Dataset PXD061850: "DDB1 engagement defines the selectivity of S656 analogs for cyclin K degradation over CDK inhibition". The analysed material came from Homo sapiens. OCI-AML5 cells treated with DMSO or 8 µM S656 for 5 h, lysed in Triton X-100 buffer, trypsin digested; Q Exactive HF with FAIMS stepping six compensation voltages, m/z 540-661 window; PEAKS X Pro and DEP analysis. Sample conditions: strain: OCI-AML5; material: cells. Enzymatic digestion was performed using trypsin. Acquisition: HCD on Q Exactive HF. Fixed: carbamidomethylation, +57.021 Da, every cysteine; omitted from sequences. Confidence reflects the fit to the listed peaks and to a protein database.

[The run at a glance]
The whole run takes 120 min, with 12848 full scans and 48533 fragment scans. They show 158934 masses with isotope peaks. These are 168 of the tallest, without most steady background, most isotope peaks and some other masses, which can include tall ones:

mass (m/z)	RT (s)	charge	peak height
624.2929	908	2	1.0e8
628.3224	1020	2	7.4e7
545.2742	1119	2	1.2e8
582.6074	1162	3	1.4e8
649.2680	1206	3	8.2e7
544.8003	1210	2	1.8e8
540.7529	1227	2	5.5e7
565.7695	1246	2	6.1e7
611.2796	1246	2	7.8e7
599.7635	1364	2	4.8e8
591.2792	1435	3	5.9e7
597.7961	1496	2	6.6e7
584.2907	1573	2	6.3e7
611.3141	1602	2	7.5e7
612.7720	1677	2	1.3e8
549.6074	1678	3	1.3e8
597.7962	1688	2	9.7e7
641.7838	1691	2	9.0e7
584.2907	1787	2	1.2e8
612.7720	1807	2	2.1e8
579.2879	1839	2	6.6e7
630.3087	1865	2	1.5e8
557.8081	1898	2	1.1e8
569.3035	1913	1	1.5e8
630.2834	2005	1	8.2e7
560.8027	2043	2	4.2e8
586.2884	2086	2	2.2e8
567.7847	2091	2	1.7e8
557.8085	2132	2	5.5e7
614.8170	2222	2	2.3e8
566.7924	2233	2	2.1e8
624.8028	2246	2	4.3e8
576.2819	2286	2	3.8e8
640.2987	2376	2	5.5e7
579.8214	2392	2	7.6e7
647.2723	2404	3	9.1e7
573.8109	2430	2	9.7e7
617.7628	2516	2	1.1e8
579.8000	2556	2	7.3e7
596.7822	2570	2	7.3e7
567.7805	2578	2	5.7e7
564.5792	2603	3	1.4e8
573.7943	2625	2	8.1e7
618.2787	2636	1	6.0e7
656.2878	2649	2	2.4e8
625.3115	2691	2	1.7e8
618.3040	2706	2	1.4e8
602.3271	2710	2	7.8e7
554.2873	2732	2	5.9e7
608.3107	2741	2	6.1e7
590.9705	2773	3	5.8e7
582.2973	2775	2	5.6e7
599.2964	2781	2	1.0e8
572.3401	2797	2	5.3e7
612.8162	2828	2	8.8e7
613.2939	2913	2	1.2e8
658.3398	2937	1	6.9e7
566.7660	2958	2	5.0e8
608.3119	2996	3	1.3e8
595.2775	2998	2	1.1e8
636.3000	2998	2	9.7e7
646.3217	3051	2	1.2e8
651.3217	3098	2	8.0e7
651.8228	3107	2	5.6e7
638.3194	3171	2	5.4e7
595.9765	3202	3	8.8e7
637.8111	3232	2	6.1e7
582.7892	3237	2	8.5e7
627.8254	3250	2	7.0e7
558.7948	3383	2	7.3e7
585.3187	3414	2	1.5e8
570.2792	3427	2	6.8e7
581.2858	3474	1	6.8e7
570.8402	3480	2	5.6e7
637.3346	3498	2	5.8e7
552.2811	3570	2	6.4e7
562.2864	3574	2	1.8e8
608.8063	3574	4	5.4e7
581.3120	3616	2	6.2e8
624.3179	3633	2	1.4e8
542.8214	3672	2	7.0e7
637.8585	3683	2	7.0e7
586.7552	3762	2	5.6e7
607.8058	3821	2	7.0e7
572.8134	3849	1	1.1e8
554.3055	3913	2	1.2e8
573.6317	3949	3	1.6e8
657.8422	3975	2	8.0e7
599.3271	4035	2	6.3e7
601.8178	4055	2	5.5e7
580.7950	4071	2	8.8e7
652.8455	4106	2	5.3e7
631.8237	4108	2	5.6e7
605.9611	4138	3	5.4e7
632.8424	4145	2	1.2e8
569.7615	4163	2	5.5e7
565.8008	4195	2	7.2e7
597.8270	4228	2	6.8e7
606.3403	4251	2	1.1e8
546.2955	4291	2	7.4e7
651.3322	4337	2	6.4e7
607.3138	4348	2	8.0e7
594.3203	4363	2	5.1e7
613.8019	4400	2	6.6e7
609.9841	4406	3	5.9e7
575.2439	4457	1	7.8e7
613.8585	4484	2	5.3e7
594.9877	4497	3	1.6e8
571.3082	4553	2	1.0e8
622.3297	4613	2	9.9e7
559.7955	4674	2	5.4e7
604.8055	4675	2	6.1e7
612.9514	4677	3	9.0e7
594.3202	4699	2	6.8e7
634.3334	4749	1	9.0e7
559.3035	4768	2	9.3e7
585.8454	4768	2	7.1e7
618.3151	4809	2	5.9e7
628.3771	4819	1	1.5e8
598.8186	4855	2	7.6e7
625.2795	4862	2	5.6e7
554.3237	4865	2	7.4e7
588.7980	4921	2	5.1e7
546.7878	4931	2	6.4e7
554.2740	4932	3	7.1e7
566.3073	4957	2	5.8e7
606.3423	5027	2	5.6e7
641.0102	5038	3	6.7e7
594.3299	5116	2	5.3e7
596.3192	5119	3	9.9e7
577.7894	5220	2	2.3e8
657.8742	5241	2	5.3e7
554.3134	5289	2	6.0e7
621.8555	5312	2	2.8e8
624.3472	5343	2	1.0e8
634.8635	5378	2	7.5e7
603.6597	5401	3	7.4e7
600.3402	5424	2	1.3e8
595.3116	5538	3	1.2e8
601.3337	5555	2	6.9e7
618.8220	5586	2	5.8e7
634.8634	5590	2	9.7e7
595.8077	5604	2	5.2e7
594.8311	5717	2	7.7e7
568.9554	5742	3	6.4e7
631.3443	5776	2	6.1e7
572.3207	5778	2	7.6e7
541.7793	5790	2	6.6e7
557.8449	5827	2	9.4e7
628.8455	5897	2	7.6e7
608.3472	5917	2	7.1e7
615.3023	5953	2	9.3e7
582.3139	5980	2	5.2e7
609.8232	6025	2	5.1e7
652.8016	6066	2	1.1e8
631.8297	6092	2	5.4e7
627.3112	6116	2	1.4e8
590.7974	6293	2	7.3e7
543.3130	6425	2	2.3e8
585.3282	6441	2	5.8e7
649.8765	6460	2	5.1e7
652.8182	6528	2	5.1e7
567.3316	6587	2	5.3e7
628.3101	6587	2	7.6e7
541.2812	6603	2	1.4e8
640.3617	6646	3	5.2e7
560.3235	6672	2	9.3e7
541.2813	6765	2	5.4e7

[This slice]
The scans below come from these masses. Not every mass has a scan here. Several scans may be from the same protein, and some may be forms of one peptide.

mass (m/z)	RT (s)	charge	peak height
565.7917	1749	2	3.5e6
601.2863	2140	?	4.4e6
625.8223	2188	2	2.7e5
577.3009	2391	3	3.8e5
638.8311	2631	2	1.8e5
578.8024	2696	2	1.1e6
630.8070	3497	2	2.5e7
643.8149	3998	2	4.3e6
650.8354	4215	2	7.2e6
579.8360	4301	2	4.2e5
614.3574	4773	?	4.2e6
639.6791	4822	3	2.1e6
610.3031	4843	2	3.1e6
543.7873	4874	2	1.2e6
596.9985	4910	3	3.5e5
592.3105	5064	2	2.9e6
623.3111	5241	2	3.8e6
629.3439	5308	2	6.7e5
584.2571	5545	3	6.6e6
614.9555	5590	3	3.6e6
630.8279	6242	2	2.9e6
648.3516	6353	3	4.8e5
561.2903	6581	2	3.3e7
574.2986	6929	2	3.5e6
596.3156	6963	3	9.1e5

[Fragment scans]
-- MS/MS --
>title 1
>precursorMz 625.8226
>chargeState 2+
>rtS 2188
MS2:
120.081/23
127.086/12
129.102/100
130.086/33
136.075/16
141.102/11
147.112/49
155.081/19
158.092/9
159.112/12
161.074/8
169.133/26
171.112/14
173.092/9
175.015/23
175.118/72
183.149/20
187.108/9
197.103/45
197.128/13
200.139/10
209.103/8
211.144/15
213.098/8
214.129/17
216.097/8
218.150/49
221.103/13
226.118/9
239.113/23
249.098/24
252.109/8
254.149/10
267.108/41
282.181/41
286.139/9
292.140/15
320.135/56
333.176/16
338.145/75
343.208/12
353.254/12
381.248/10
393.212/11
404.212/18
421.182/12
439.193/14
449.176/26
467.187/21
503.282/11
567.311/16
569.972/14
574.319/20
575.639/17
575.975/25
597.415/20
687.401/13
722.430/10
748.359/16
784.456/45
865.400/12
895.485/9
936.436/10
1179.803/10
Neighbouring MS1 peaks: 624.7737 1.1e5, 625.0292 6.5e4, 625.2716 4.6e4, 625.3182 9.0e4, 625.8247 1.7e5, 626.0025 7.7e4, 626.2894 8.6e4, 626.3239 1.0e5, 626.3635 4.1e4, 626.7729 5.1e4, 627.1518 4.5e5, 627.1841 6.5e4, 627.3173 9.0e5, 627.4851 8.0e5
Assignments:
129.102 → y1-H2O
130.086 → y1-NH3
147.112 → y1
173.092 → a2
200.139 → y2-H2O
218.150 → y2
282.181 → int. PLA
286.139 → int. VAD
320.135 → b3-H2O
333.176 → y3
338.145 → b3
381.248 → int. PLAV
404.212 → y4
439.193 → a4
449.176 → b4-H2O
467.187 → b4
503.282 → y5
567.311 → int. PLAVAD
574.319 → y6
687.401 → y7
748.359 → b7
784.456 → y8
895.485 → y9-H2O
Sequence: EAHEPLAVADAK 95%

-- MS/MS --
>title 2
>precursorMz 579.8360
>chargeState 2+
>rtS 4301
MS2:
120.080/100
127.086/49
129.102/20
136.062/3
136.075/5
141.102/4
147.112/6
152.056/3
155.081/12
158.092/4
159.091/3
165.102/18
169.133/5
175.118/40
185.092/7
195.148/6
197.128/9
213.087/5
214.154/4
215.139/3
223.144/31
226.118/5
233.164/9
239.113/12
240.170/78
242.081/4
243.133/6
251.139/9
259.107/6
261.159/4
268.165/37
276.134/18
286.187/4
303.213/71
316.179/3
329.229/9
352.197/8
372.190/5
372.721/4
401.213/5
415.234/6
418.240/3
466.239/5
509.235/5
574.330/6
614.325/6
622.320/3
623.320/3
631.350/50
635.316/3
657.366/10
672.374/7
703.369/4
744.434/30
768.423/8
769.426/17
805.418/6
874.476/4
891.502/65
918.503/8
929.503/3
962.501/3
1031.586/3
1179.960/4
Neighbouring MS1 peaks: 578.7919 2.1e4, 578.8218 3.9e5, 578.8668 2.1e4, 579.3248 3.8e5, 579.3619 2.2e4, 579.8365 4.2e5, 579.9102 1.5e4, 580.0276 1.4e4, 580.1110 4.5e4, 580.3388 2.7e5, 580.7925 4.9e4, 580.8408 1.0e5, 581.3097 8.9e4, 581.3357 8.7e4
Assignments:
120.080 → immonium F
127.086 → a1
155.081 → b1
158.092 → y1-NH3
175.118 → y1
233.164 → int. IF-CO
240.170 → a2
251.139 → b2-NH3
261.159 → int. IF
268.165 → b2
286.187 → y2-NH3
303.213 → y2
316.179 → y6(2+)
372.721 → y7(2+)
401.213 → y3-NH3
415.234 → b3
418.240 → y3
574.330 → y5
614.325 → y6-NH3
631.350 → y6
744.434 → y7
874.476 → y8-NH3
891.502 → y8
Sequence: (+26.02)-QIFLGGVDKR 90%

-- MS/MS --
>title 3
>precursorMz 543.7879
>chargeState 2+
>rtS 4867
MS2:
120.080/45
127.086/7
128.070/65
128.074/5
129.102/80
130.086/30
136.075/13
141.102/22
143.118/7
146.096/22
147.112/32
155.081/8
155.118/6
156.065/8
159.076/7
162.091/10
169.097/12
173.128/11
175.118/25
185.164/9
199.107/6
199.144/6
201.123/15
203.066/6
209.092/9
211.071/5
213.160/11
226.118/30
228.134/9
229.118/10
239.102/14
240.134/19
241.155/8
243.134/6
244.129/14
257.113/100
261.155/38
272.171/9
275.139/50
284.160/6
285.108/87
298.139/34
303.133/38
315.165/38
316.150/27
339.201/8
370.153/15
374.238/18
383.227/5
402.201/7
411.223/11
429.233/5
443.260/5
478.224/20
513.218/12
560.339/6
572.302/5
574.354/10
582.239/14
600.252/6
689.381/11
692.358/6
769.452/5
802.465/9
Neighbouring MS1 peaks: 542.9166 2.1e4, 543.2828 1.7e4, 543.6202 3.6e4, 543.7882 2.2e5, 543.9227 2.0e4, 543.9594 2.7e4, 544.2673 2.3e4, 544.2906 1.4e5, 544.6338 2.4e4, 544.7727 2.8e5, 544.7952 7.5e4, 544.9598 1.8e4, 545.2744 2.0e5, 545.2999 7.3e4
Assignments:
128.070 → a1
129.102 → y1-H2O
130.086 → y1-NH3
147.112 → y1
156.065 → b1
244.129 → y2-NH3
257.113 → a2
261.155 → y2
285.108 → b2
298.139 → int. IDS-H2O
316.150 → int. IDS
374.238 → y3
429.233 → int. IDSI
513.218 → b4
574.354 → y5
582.239 → b5-H2O
600.252 → b5
689.381 → y6
802.465 → y7
Sequence: (+26.02)-EEIDSILNK 90%

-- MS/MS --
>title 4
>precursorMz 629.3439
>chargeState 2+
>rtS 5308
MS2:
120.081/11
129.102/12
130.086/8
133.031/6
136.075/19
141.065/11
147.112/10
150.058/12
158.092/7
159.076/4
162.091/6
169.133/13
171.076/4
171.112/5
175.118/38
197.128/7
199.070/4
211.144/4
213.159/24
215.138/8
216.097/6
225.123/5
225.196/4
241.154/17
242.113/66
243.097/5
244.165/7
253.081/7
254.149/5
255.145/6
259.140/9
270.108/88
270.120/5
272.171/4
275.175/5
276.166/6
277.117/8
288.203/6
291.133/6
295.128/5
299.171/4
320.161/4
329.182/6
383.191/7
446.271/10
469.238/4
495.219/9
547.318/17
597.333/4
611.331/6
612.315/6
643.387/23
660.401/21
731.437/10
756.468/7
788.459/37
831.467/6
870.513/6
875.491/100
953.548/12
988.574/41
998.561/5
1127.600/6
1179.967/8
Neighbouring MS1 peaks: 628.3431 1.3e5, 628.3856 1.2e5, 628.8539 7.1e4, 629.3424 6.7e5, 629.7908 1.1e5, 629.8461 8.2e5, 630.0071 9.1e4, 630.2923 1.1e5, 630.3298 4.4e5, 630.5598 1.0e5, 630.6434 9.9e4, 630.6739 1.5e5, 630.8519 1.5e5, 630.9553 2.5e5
Assignments: no ion series assigned
Sequence: no peptide assigned

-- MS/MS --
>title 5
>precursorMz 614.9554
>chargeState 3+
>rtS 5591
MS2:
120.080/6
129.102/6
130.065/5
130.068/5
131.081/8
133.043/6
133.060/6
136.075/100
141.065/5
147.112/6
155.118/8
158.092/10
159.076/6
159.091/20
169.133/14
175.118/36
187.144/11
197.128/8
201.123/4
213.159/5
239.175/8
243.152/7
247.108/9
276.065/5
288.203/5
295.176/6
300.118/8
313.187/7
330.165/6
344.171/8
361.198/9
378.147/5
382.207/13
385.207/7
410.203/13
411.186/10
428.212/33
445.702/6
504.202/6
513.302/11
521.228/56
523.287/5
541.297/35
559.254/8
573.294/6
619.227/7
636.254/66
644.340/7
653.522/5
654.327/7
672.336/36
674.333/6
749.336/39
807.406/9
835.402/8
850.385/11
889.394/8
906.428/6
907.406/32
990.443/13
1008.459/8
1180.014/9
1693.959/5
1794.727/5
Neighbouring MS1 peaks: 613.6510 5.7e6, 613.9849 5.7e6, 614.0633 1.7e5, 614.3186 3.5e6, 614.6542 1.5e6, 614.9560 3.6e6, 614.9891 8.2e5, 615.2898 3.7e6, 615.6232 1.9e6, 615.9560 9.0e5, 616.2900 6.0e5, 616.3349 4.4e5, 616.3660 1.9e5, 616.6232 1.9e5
Assignments:
131.081 → int. GT-CO
133.043 → immonium C(cam)
136.075 → immonium Y
141.065 → int. GT-H2O
155.118 → b1
158.092 → y1-NH3
159.076 → int. GT
159.091 → immonium W
175.118 → y1
276.065 → int. DC
295.176 → b3-H2O
313.187 → b3
330.165 → int. TDI
344.171 → y2-NH3
361.198 → y2
410.203 → b4-H2O
411.186 → b4-NH3
428.212 → b4
504.202 → y3-NH3
513.302 → a5
521.228 → y3
523.287 → b5-H2O
541.297 → b5
619.227 → y4-NH3
636.254 → y4
644.340 → a6
654.327 → b6-H2O
672.336 → b6
749.336 → y5
807.406 → a7
835.402 → b7
850.385 → y6
889.394 → y7-H2O
907.406 → y7
990.443 → y8-H2O
1008.459 → y8
Sequence: (+26.02)-KGTDIMYTGTLDCWR 90%

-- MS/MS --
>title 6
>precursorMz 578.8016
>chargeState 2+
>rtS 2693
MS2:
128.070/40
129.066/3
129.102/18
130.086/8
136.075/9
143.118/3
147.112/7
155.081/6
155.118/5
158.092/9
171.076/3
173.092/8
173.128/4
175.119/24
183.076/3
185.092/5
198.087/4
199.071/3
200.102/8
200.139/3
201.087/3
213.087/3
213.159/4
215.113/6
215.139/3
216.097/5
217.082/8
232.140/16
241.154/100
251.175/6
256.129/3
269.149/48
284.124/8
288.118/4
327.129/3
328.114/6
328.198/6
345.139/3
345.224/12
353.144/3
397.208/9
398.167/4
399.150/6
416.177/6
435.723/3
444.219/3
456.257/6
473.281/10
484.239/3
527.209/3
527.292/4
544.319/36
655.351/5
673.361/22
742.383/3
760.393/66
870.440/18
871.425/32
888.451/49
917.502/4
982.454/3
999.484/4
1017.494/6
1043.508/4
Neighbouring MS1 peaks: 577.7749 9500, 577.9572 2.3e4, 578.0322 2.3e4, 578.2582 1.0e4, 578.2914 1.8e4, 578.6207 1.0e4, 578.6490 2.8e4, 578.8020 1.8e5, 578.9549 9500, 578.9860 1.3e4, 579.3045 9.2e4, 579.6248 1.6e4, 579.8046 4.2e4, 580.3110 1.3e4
Assignments:
158.092 → y1-NH3
173.092 → int. EA-CO
175.119 → y1
183.076 → int. EA-H2O
198.087 → int. QS-H2O
199.071 → int. SE-H2O
200.102 → int. AQ
201.087 → int. EA
215.113 → y2-NH3
216.097 → int. QS
217.082 → int. SE
232.140 → y2
241.154 → a2
269.149 → b2
288.118 → int. SEA
327.129 → int. EQS-H2O
328.198 → y3-NH3
345.139 → int. EQS
345.224 → y3
397.208 → b3
416.177 → int. QSEA
435.723 → y8-H2O(2+)
456.257 → y4-NH3
473.281 → y4
484.239 → b4
527.292 → y5-NH3
544.319 → y5
655.351 → y6-H2O
673.361 → y6
742.383 → y7-H2O
760.393 → y7
870.440 → y8-H2O
871.425 → y8-NH3
888.451 → y8
999.484 → y9-H2O
1017.494 → y9
Sequence: (+26.02)-LEQSEAQLGR 85%

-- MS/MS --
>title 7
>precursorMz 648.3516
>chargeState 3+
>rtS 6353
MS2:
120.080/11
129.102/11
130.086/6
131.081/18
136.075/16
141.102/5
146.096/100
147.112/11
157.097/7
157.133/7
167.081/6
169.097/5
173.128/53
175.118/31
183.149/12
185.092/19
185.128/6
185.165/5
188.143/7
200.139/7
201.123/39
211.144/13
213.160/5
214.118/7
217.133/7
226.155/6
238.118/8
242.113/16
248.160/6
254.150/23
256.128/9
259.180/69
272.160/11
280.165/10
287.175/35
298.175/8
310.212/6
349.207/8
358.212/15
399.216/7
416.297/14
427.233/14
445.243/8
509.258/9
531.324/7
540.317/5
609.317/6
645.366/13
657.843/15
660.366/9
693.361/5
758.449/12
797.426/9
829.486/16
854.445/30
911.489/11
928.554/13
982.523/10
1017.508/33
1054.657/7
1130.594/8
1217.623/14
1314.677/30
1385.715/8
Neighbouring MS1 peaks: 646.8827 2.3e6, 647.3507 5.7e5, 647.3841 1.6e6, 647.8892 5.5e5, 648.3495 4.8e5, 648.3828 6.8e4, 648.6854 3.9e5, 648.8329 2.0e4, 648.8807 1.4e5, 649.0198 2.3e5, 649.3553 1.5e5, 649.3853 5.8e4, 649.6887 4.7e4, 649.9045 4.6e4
Assignments:
120.080 → immonium F
136.075 → immonium Y
141.102 → int. AP-CO
157.097 → int. PS-CO
157.133 → int. IA-CO
167.081 → int. PS-H2O
169.097 → int. AP
173.128 → int. SI-CO
175.118 → y1
185.092 → int. PS
185.128 → int. IA
200.139 → y3-NH3(2+)
201.123 → int. SI
238.118 → int. APS-H2O
254.150 → int. ASI-H2O
256.128 → int. APS
259.180 → a2
272.160 → int. ASI
280.165 → int. PSI-H2O
287.175 → b2
298.175 → int. PSI
358.212 → b3
399.216 → y6(2+)
416.297 → y3
427.233 → b4-H2O
445.243 → b4
509.258 → y8(2+)
531.324 → y4
540.317 → b5-H2O
609.317 → y10(2+)
657.843 → y11(2+)
660.366 → y5
693.361 → y12(2+)
797.426 → y6
854.445 → y7
1017.508 → y8
1130.594 → y9
1217.623 → y10
1314.677 → y11
1385.715 → y12
Sequence: (+26.02)-IFASIAPSIYGHEDIKR 85%

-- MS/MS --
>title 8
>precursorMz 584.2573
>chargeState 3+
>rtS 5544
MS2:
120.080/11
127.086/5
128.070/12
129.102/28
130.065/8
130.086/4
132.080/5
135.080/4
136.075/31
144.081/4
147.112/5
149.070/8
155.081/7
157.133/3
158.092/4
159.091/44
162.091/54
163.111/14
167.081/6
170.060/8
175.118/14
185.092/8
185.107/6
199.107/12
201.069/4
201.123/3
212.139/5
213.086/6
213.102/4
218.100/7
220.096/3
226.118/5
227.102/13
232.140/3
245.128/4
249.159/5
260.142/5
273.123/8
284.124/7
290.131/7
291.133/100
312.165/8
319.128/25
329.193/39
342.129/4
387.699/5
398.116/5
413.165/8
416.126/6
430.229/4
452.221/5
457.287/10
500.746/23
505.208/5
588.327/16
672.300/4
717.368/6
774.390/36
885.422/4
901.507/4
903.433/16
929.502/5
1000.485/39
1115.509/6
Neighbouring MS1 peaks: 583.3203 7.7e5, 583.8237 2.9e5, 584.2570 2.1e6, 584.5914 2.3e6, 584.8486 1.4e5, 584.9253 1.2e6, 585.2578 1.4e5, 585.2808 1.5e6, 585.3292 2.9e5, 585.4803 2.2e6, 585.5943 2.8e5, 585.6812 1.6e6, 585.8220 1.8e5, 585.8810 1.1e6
Assignments:
127.086 → int. PG-CO
128.070 → a1
136.075 → immonium Y
155.081 → int. PG
158.092 → y1-NH3
159.091 → immonium W
175.118 → y1
185.092 → int. DP-CO
199.107 → int. PE-CO
213.086 → int. DP
227.102 → int. PE
232.140 → y2
260.142 → int. MK
284.124 → int. PEG
291.133 → a2
312.165 → y3-NH3
319.128 → b2
329.193 → y3
342.129 → int. DPE
387.699 → y7(2+)
413.165 → int. PEGE
452.221 → y8(2+)
457.287 → y4
500.746 → y9(2+)
505.208 → b3
588.327 → y5
672.300 → int. PEGEMK
717.368 → y6
774.390 → y7
885.422 → y8-H2O
903.433 → y8
1000.485 → y9
1115.509 → y10
Sequence: (+26.02)-EYWMDPEGEMKPGR 90%

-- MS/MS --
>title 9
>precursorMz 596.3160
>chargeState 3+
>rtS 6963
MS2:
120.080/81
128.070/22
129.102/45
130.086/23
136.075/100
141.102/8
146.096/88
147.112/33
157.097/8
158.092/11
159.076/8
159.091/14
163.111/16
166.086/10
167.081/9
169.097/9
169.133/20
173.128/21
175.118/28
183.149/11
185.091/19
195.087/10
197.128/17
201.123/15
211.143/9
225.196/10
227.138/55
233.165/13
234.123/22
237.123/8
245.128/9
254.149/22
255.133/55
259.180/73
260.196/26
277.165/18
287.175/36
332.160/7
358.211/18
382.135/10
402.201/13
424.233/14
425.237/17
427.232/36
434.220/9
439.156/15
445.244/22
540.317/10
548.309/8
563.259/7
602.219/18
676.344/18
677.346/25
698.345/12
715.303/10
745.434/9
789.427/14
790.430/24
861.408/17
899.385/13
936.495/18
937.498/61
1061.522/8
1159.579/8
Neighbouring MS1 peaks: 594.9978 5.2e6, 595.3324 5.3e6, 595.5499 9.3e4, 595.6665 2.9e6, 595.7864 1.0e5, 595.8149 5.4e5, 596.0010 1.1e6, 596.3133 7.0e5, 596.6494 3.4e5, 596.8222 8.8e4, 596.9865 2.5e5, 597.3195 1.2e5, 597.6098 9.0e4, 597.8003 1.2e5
Against scan 7, this peptide measures about 156.11 Da lighter. Shared peaks include scan 7's b2, b3 and b4. Moved by the same mass: scan 7's y3 to 260.196 (y2 here), y7 to 698.345 (y6 here), y8 to 861.408 (y7 here), y10 to 1061.522 (y9 here).
Assignments:
120.080 → immonium F
129.102 → y1-H2O
130.086 → y1-NH3
136.075 → immonium Y
147.112 → y1
259.180 → a2
260.196 → y2
287.175 → b2
358.211 → b3
382.135 → int. HED
427.232 → b4-H2O
439.156 → int. GHED
445.244 → b4
540.317 → b5-H2O
698.345 → y6
861.408 → y7
1061.522 → y9
Sequence: (+26.02)-IFASIAPSIYGHEDIK 90%

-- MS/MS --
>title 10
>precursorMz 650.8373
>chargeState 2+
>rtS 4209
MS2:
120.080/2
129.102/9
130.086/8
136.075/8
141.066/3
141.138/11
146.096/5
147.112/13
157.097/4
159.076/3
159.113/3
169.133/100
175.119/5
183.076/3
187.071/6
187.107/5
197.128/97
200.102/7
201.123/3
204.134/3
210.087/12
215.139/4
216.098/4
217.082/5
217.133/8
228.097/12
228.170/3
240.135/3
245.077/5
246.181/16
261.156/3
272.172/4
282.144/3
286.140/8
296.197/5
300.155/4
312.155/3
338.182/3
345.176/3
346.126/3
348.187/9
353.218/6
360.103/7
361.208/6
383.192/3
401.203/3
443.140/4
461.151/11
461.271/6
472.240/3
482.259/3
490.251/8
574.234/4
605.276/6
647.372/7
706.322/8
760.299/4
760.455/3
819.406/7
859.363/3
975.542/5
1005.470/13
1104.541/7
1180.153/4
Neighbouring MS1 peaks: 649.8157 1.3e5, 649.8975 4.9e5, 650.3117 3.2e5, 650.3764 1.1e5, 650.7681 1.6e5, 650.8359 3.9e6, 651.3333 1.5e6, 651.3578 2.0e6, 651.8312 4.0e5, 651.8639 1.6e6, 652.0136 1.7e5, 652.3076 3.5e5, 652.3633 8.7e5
Assignments:
129.102 → y1-H2O
130.086 → y1-NH3
147.112 → y1
157.097 → int. VG
159.076 → int. GE-CO
169.133 → a2
187.071 → int. GE
197.128 → b2
215.139 → int. LT
217.082 → int. TD
228.170 → y2-H2O
245.077 → int. DE
246.181 → y2
282.144 → int. GEL-H2O
286.140 → int. VGE
296.197 → b3
300.155 → int. GEL
346.126 → int. TDE
353.218 → b4
360.103 → int. DED
361.208 → y3
401.203 → y7-H2O(2+)
461.151 → int. TDED
472.240 → y4-H2O
482.259 → b5
490.251 → y4
605.276 → y5
706.322 → y6
819.406 → y7
1005.470 → y9
1104.541 → y10
Sequence: (+26.02)-VAVGELTDEDVK 85%

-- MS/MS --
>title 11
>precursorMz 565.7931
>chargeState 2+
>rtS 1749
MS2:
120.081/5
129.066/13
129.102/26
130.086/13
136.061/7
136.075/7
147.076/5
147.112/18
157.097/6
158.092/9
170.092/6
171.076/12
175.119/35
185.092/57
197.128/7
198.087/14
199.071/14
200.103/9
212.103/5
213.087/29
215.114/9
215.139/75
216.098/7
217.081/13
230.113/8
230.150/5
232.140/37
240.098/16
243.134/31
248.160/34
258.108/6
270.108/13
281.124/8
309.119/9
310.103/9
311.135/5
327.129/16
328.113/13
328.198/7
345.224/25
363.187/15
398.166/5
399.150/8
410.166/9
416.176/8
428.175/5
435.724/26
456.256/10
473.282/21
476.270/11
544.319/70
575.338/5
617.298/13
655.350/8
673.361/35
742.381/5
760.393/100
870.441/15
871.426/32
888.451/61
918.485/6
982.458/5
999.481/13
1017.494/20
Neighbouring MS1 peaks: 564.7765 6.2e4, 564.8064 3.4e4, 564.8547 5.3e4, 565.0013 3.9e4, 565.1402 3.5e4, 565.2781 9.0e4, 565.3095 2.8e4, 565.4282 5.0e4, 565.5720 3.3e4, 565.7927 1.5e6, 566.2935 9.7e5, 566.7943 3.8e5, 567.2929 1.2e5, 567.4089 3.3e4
Relative to scan 6, the neutral mass is about 26.02 Da lighter. The peaks in common include scan 6's y2, y3, y4, y5, y6, y7, y8 and y9. Moved by the same mass: that scan's b2 to 243.134.
Assignments:
158.092 → y1-NH3
175.119 → y1
198.087 → int. QS-H2O
199.071 → int. SE-H2O
200.103 → int. AQ
215.114 → y2-NH3
215.139 → a2
216.098 → int. QS
217.081 → int. SE
230.113 → int. EQ-CO
232.140 → y2
240.098 → int. EQ-H2O
243.134 → b2
258.108 → int. EQ
328.198 → y3-NH3
345.224 → y3
416.176 → int. QSEA
435.724 → y8-H2O(2+)
456.256 → y4-NH3
473.282 → y4
544.319 → y5
655.350 → y6-H2O
673.361 → y6
742.381 → y7-H2O
760.393 → y7
870.441 → y8-H2O
871.426 → y8-NH3
888.451 → y8
999.481 → y9-H2O
1017.494 → y9
Sequence: LEQSEAQLGR 99%

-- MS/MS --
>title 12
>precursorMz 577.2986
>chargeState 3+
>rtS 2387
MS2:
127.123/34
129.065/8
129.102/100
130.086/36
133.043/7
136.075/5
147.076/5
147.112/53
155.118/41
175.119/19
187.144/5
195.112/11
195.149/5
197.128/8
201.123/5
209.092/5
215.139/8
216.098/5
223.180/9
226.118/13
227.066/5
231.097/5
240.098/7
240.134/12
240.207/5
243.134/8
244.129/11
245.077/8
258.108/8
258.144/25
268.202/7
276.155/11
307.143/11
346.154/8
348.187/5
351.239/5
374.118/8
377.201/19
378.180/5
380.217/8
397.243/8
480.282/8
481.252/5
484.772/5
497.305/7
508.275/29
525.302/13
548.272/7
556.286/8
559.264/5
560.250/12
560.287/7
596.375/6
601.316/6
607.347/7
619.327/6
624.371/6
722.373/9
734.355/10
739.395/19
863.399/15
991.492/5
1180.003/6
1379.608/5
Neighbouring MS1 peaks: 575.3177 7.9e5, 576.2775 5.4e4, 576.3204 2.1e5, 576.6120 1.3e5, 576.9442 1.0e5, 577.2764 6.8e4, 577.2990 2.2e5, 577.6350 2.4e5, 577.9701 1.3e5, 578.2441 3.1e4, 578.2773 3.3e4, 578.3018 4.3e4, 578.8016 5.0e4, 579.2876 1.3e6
Assignments:
127.123 → a1
129.102 → y1-H2O
130.086 → y1-NH3
147.112 → y1
155.118 → b1
187.144 → int. IT-CO
197.128 → int. IT-H2O
215.139 → int. IT
227.066 → int. ED-H2O
231.097 → int. TE
240.098 → int. EQ-H2O
240.207 → a2
243.134 → int. IE
244.129 → int. DK
245.077 → int. ED
258.108 → int. EQ
258.144 → y2-H2O
268.202 → b2
276.155 → y2
374.118 → int. EDE
377.201 → y3
380.217 → b3-NH3
397.243 → b3
497.305 → a4
508.275 → b4-NH3
525.302 → b4
556.286 → b9(2+)
596.375 → a5
601.316 → y5-H2O
607.347 → b5-NH3
619.327 → y5
624.371 → b5
722.373 → b6-NH3
734.355 → y6
739.395 → b6
863.399 → y7
991.492 → y8
Sequence: (+26.02)-KIEQVDKEDEITEK 90%

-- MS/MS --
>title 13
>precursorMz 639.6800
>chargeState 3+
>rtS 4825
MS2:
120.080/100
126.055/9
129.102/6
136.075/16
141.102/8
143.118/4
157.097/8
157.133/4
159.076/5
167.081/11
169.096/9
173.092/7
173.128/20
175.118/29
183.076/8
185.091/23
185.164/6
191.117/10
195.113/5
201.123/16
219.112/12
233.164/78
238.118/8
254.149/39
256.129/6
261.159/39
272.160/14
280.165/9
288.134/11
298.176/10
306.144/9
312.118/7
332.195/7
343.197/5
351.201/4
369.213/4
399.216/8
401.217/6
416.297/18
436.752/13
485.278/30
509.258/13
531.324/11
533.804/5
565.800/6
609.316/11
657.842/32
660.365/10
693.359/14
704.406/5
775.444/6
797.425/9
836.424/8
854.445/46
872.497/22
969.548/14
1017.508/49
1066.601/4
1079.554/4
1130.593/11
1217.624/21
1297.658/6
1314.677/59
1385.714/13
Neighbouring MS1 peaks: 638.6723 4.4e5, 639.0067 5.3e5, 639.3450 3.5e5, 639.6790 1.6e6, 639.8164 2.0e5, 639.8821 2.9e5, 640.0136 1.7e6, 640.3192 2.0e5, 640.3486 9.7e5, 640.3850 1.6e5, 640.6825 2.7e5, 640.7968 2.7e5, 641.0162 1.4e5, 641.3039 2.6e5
Relative to scan 7, this peptide measures about 26.01 Da lighter. Recurring here: scan 7's y8(2+), y9, y10, y10(2+), y11, y11(2+), y12 and y12(2+). Moved by the same mass: that scan's b2 to 261.159, b3 to 332.195.
Assignments:
120.080 → immonium F
136.075 → immonium Y
141.102 → int. AP-CO
157.097 → int. PS-CO
159.076 → int. AS
167.081 → int. PS-H2O
169.096 → int. AP
173.128 → int. SI-CO
175.118 → y1
185.091 → int. PS
191.117 → int. FA-CO
201.123 → int. SI
219.112 → int. FA
233.164 → a2
238.118 → int. APS-H2O
254.149 → int. ASI-H2O
256.129 → int. APS
261.159 → b2
272.160 → int. ASI
280.165 → int. PSI-H2O
288.134 → int. FAS-H2O
298.176 → int. PSI
306.144 → int. FAS
332.195 → b3
343.197 → int. ASIA
369.213 → int. SIAP
399.216 → y6(2+)
401.217 → b4-H2O
416.297 → y3
509.258 → y8(2+)
531.324 → y4
565.800 → y9(2+)
609.316 → y10(2+)
657.842 → y11(2+)
660.365 → y5
693.359 → y12(2+)
797.425 → y6
854.445 → y7
1017.508 → y8
1130.593 → y9
1217.624 → y10
1297.658 → y11-NH3
1314.677 → y11
1385.714 → y12
Sequence: IFASIAPSIYGHEDIKR 99%

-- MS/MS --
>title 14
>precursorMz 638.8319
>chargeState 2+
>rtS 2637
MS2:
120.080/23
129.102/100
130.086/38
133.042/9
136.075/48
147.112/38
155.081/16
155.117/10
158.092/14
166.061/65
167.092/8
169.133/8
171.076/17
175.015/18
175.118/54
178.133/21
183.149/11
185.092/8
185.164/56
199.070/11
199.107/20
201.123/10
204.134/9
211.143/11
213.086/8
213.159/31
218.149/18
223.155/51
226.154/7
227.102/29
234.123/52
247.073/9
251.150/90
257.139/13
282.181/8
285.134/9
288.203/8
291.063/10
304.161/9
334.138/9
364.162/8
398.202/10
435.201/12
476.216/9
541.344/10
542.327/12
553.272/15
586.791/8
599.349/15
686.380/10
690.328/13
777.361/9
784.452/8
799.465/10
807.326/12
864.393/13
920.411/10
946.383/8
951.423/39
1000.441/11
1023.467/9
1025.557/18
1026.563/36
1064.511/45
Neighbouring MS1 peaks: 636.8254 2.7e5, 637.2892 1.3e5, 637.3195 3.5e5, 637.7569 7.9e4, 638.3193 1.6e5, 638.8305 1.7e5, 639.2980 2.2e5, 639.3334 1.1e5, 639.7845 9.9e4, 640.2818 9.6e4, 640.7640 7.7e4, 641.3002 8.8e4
Assignments:
129.102 → y1-H2O
130.086 → y1-NH3
147.112 → y1
199.107 → a2
201.123 → y2-NH3
218.149 → y2
227.102 → b2
364.162 → b3
784.452 → y8
Sequence: (+26.02)-EAHEPLAVADAK 20%; else VITVDGNICTGK 15%
Another sequence also explains some of the peaks.

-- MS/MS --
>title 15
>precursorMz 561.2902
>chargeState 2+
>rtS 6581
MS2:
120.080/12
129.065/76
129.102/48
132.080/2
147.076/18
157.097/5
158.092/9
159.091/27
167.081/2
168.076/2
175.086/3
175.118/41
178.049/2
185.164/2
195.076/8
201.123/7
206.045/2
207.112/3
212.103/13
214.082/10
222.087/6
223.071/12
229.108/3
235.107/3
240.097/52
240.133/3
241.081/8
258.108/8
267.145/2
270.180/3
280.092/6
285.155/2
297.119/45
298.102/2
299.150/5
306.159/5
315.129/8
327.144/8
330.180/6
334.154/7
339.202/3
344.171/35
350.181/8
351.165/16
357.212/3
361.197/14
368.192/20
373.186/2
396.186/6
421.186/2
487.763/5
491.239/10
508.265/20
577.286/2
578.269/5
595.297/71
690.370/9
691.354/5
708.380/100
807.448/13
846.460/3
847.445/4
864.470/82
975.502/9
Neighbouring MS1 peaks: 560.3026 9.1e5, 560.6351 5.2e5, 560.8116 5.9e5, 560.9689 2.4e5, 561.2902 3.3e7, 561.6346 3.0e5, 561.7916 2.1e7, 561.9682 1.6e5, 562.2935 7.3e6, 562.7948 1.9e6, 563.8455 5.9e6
Assignments:
120.080 → immonium F
129.102 → int. GV-CO
157.097 → int. GV
158.092 → y1-NH3
159.091 → immonium W
175.118 → y1
201.123 → int. LS
207.112 → int. SF-CO
235.107 → int. SF
240.097 → b2-H2O
241.081 → b2-NH3
258.108 → b2
270.180 → int. GVL
285.155 → int. QGV
297.119 → b3-H2O
298.102 → b3-NH3
306.159 → int. FW-CO
315.129 → b3
334.154 → int. FW
344.171 → y2-NH3
357.212 → int. GVLS
361.197 → y2
396.186 → b4-H2O
421.186 → int. SFW
487.763 → y8-H2O(2+)
491.239 → y3-NH3
508.265 → y3
577.286 → y4-H2O
578.269 → y4-NH3
595.297 → y4
690.370 → y5-H2O
691.354 → y5-NH3
708.380 → y5
807.448 → y6
846.460 → y7-H2O
847.445 → y7-NH3
864.470 → y7
975.502 → y8-NH3
Sequence: EQGVLSFWR 99%

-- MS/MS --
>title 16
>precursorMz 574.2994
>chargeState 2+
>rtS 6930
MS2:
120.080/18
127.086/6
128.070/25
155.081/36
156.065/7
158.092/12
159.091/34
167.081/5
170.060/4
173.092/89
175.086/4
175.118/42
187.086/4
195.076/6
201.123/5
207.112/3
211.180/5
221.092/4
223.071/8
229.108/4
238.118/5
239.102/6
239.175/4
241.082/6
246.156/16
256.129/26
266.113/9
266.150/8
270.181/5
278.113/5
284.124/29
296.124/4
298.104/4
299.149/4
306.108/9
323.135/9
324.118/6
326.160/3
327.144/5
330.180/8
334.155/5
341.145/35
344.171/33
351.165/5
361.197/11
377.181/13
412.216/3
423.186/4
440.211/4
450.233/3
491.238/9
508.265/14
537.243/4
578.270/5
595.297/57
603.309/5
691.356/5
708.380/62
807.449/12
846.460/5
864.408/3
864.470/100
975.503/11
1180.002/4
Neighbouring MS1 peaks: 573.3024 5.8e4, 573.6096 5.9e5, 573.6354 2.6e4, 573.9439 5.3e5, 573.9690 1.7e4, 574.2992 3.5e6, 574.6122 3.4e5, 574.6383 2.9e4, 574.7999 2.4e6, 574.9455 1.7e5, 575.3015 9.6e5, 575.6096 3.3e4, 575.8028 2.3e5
Against scan 15, this peptide measures about 26.02 Da heavier. The peaks in common include that scan's y1, y2, y3, y4, y5, y6 and y7. Shifted by that mass: that scan's b2 to 284.124, b3 to 341.145.
Assignments:
120.080 → immonium F
128.070 → a1
156.065 → b1
158.092 → y1-NH3
159.091 → immonium W
175.118 → y1
201.123 → int. LS
256.129 → a2
266.113 → b2-H2O
270.181 → int. GVL
284.124 → b2
323.135 → b3-H2O
324.118 → b3-NH3
334.155 → int. FW
341.145 → b3
344.171 → y2-NH3
361.197 → y2
412.216 → a4
423.186 → b4-NH3
440.211 → b4
491.238 → y3-NH3
508.265 → y3
578.270 → y4-NH3
595.297 → y4
691.356 → y5-NH3
708.380 → y5
807.449 → y6
846.460 → y7-H2O
864.470 → y7
975.503 → y8-NH3
Sequence: (+26.02)-EQGVLSFWR 90%

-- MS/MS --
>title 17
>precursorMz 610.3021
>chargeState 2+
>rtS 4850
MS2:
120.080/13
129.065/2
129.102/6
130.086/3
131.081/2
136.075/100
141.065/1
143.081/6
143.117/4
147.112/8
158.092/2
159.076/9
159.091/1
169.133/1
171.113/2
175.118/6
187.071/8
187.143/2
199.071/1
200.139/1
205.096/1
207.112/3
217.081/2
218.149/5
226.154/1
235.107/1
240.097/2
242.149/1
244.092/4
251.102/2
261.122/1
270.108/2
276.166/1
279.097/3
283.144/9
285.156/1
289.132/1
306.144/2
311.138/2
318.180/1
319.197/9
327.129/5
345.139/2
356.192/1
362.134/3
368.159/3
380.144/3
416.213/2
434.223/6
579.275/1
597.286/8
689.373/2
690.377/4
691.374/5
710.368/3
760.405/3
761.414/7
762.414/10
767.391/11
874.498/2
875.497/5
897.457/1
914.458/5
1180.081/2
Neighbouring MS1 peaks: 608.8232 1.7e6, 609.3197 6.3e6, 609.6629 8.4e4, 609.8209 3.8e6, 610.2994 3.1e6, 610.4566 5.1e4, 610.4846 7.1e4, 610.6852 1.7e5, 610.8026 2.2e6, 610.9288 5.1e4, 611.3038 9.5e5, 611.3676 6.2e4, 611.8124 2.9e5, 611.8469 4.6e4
Assignments:
120.080 → immonium F
129.102 → y1-H2O
130.086 → y1-NH3
136.075 → immonium Y
143.081 → b2
143.117 → int. GI-CO
147.112 → y1
171.113 → int. GI
199.071 → int. DT-H2O
200.139 → y2-H2O
205.096 → int. FG
207.112 → int. AY-CO
217.081 → int. DT
218.149 → y2
235.107 → int. AY
251.102 → int. YD-CO
279.097 → int. YD
283.144 → int. YF-CO
306.144 → b3
311.138 → int. YF
318.180 → int. FGI
319.197 → y3
362.134 → int. YDT-H2O
368.159 → int. YFG
380.144 → int. YDT
416.213 → y4-H2O
434.223 → y4
579.275 → y5-H2O
597.286 → y5
710.368 → y6
767.391 → y7
914.458 → y8
Sequence: AAYFGIYDTAK 99%

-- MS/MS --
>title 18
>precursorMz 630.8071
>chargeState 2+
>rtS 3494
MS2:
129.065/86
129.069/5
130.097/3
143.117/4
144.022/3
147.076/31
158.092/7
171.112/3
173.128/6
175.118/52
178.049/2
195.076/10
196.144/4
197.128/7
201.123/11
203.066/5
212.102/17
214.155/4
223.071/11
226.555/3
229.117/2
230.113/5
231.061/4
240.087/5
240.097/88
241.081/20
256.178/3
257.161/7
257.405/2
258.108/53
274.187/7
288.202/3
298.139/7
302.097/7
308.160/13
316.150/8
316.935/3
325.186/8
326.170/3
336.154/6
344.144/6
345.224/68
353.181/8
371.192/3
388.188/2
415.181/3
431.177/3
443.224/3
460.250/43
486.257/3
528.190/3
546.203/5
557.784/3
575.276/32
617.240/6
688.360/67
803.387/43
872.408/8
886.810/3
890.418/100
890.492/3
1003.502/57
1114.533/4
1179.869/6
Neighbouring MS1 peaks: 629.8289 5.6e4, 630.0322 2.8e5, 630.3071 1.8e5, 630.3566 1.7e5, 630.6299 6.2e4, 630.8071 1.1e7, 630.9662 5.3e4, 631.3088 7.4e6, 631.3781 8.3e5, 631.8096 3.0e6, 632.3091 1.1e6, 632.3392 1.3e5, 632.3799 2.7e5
Assignments:
143.117 → int. AV-CO
158.092 → y1-NH3
171.112 → int. AV
173.128 → int. IS-CO
175.118 → y1
201.123 → int. IS
203.066 → int. SD
229.117 → int. DI
230.113 → a2
231.061 → int. DD
240.097 → b2-H2O
241.081 → b2-NH3
256.178 → y2-H2O
257.161 → y2-NH3
258.108 → b2
274.187 → y2
298.139 → int. ISD-H2O
302.097 → int. DDA
316.150 → int. ISD
344.144 → int. DID
345.224 → y3
353.181 → b3-H2O
371.192 → b3
415.181 → int. IDDA
431.177 → int. SDID
443.224 → y4-NH3
460.250 → y4
575.276 → y5
688.360 → y6
803.387 → y7
872.408 → y8-H2O
890.418 → y8
1003.502 → y9
1114.533 → y10-NH3
Sequence: EQISDIDDAVR 99%

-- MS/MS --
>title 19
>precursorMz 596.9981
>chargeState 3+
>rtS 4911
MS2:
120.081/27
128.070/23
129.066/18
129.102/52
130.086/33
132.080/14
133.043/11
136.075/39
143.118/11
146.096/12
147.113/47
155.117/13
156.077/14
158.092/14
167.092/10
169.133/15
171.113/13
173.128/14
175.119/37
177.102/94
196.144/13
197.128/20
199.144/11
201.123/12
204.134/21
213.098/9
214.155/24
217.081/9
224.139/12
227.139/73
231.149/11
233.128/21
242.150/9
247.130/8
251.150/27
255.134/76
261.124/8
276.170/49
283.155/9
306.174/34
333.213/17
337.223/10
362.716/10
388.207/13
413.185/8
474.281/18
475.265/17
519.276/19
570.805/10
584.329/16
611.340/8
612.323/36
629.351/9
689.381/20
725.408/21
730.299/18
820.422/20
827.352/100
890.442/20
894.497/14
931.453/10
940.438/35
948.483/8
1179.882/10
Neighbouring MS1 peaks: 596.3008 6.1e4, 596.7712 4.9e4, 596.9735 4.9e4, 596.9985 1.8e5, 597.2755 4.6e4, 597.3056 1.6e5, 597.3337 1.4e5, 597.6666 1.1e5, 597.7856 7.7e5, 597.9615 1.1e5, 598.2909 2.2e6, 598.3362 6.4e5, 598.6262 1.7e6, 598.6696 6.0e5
Assignments:
129.102 → y1-H2O
130.086 → y1-NH3
147.113 → y1
214.155 → a2
224.139 → b2-H2O
242.150 → b2
306.174 → b5-H2O(2+)
333.213 → y3
337.223 → b3-H2O
362.716 → b6-H2O(2+)
388.207 → int. IHH
474.281 → b4-H2O
475.265 → b4-NH3
519.276 → y5
570.805 → b10-NH3(2+)
611.340 → b5-H2O
612.323 → b5-NH3
629.351 → b5
689.381 → y7
725.408 → b6-NH3
820.422 → y8
931.453 → y9-NH3
948.483 → y9
Sequence: QIIHHLVQMGLADSVK 99%

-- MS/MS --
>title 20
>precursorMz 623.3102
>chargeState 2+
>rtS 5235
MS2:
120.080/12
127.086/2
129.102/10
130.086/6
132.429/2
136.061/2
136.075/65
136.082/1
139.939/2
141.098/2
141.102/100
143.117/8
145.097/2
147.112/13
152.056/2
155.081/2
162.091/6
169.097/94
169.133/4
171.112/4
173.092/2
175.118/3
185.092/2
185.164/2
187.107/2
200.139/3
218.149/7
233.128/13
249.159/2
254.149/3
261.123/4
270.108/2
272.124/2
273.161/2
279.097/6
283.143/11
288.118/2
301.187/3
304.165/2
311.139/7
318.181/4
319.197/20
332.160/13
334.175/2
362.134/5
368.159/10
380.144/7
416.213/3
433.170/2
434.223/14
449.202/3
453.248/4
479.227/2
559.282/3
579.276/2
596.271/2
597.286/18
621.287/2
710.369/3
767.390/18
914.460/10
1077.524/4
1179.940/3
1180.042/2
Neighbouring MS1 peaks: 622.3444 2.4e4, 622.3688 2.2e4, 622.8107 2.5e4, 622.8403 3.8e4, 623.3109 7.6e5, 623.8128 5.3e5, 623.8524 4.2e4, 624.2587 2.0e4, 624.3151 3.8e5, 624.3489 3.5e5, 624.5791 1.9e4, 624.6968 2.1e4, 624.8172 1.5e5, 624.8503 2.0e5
Against scan 17, this peptide measures about 26.02 Da heavier. Recurring here: that scan's y1, y2, y3, y4, y5, y6, y7 and y8. Shifted by that mass: scan 17's b2 to 169.097, b3 to 332.160.
Assignments:
120.080 → immonium F
129.102 → y1-H2O
130.086 → y1-NH3
136.075 → immonium Y
141.102 → a2
143.117 → int. GI-CO
145.097 → int. TA-CO
147.112 → y1
155.081 → int. TA-H2O
169.097 → b2
171.112 → int. GI
173.092 → int. TA
200.139 → y2-H2O
218.149 → y2
270.108 → int. DTA-H2O
279.097 → int. YD
283.143 → int. YF-CO
288.118 → int. DTA
301.187 → y3-H2O
304.165 → a3
311.139 → int. YF
318.181 → int. FGI
319.197 → y3
332.160 → b3
334.175 → int. GIY
362.134 → int. YDT-H2O
368.159 → int. YFG
380.144 → int. YDT
416.213 → y4-H2O
434.223 → y4
449.202 → int. GIYD
479.227 → b4
579.276 → y5-H2O
597.286 → y5
710.369 → y6
767.390 → y7
914.460 → y8
1077.524 → y9
Sequence: (+26.02)-AAYFGIYDTAK 90%

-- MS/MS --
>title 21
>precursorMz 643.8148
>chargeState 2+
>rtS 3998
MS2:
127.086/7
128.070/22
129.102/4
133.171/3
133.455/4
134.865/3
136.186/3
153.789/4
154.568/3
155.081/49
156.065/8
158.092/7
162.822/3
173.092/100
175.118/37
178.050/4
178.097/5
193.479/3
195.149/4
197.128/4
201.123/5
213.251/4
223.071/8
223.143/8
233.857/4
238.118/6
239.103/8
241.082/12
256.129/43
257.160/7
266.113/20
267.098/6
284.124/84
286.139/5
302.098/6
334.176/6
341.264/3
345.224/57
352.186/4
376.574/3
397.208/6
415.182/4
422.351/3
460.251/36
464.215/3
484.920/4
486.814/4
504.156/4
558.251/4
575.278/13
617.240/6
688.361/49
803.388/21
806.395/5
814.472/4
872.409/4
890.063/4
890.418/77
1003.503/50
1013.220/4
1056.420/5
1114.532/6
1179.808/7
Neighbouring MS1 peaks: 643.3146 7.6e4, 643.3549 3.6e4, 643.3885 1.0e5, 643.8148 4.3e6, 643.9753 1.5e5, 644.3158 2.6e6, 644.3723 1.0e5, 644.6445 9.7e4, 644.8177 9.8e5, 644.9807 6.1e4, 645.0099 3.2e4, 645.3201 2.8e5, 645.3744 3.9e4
Compared with scan 18, the neutral mass is about 26.02 Da heavier. Shared peaks include scan 18's y1, y3, y4, y5, y6, y7, y8 and y9. Shifted by that mass: that scan's b2 to 284.124, b3 to 397.208.
Assignments:
128.070 → a1
156.065 → b1
158.092 → y1-NH3
175.118 → y1
201.123 → int. IS
256.129 → a2
257.160 → y2-NH3
266.113 → b2-H2O
267.098 → b2-NH3
284.124 → b2
286.139 → int. DAV
302.098 → int. DDA
345.224 → y3
397.208 → b3
415.182 → int. IDDA
460.251 → y4
558.251 → y5-NH3
575.278 → y5
688.361 → y6
803.388 → y7
872.409 → y8-H2O
890.418 → y8
1003.503 → y9
1114.532 → y10-NH3
Sequence: (+26.02)-EQISDIDDAVR 90%

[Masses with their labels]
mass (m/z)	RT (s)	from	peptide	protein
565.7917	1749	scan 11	LEQSEAQLGR	COPS5
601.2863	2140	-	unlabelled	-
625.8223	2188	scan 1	EAHEPLAVADAK	NOP58
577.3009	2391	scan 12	(+26.02)-KIEQVDKEDEITEK	NOP58
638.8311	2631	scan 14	(+26.02)-EAHEPLAVADAK (only a guess)	NOP58, if the peptide is right
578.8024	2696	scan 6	(+26.02)-LEQSEAQLGR	COPS5
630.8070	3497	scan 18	EQISDIDDAVR	SUB1
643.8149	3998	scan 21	(+26.02)-EQISDIDDAVR	SUB1
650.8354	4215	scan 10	(+26.02)-VAVGELTDEDVK	MCM2
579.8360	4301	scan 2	(+26.02)-QIFLGGVDKR	SLC25A5
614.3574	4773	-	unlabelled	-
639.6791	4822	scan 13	IFASIAPSIYGHEDIKR	MCM2
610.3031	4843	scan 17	AAYFGIYDTAK	SLC25A5
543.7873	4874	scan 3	(+26.02)-EEIDSILNK	SMS
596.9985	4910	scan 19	QIIHHLVQMGLADSVK	TIMELESS
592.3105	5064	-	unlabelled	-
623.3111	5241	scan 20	(+26.02)-AAYFGIYDTAK	SLC25A5
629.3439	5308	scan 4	unlabelled	-
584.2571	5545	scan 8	(+26.02)-EYWMDPEGEMKPGR	SUB1
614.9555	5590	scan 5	(+26.02)-KGTDIMYTGTLDCWR	SLC25A5
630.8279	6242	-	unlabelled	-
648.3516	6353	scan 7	(+26.02)-IFASIAPSIYGHEDIKR	MCM2
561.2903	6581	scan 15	EQGVLSFWR	SLC25A5 (or a close relative)
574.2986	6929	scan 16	(+26.02)-EQGVLSFWR	SLC25A5 (or a close relative)
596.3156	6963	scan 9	(+26.02)-IFASIAPSIYGHEDIK	MCM2

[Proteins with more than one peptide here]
- Scans 1 and 12: 2 peptides of Nucleolar protein 58 (NOP58, Q9Y2X3). These scans cover residues 82-93 and 444-457 of its 529 residues. Scan 14 may belong here too.
- Scans 2, 5, 15, 16, 17 and 20: 4 peptides of ADP/ATP translocase 2 (SLC25A5, P05141). These scans cover residues 64-72, 97-106, 189-199 and 245-259 of its 298 residues. 1 of the peptides could also come from a close relative.
- Scans 7, 9, 10 and 13: 3 peptides of DNA replication licensing factor MCM2 (MCM2, P49736). These scans cover residues 451-462 and 477-493 of its 904 residues.
- Scans 8, 18 and 21: 2 peptides of Activated RNA polymerase II transcriptional coactivator p15 (SUB1, P53999). These scans cover residues 87-100 and 115-125 of its 127 residues.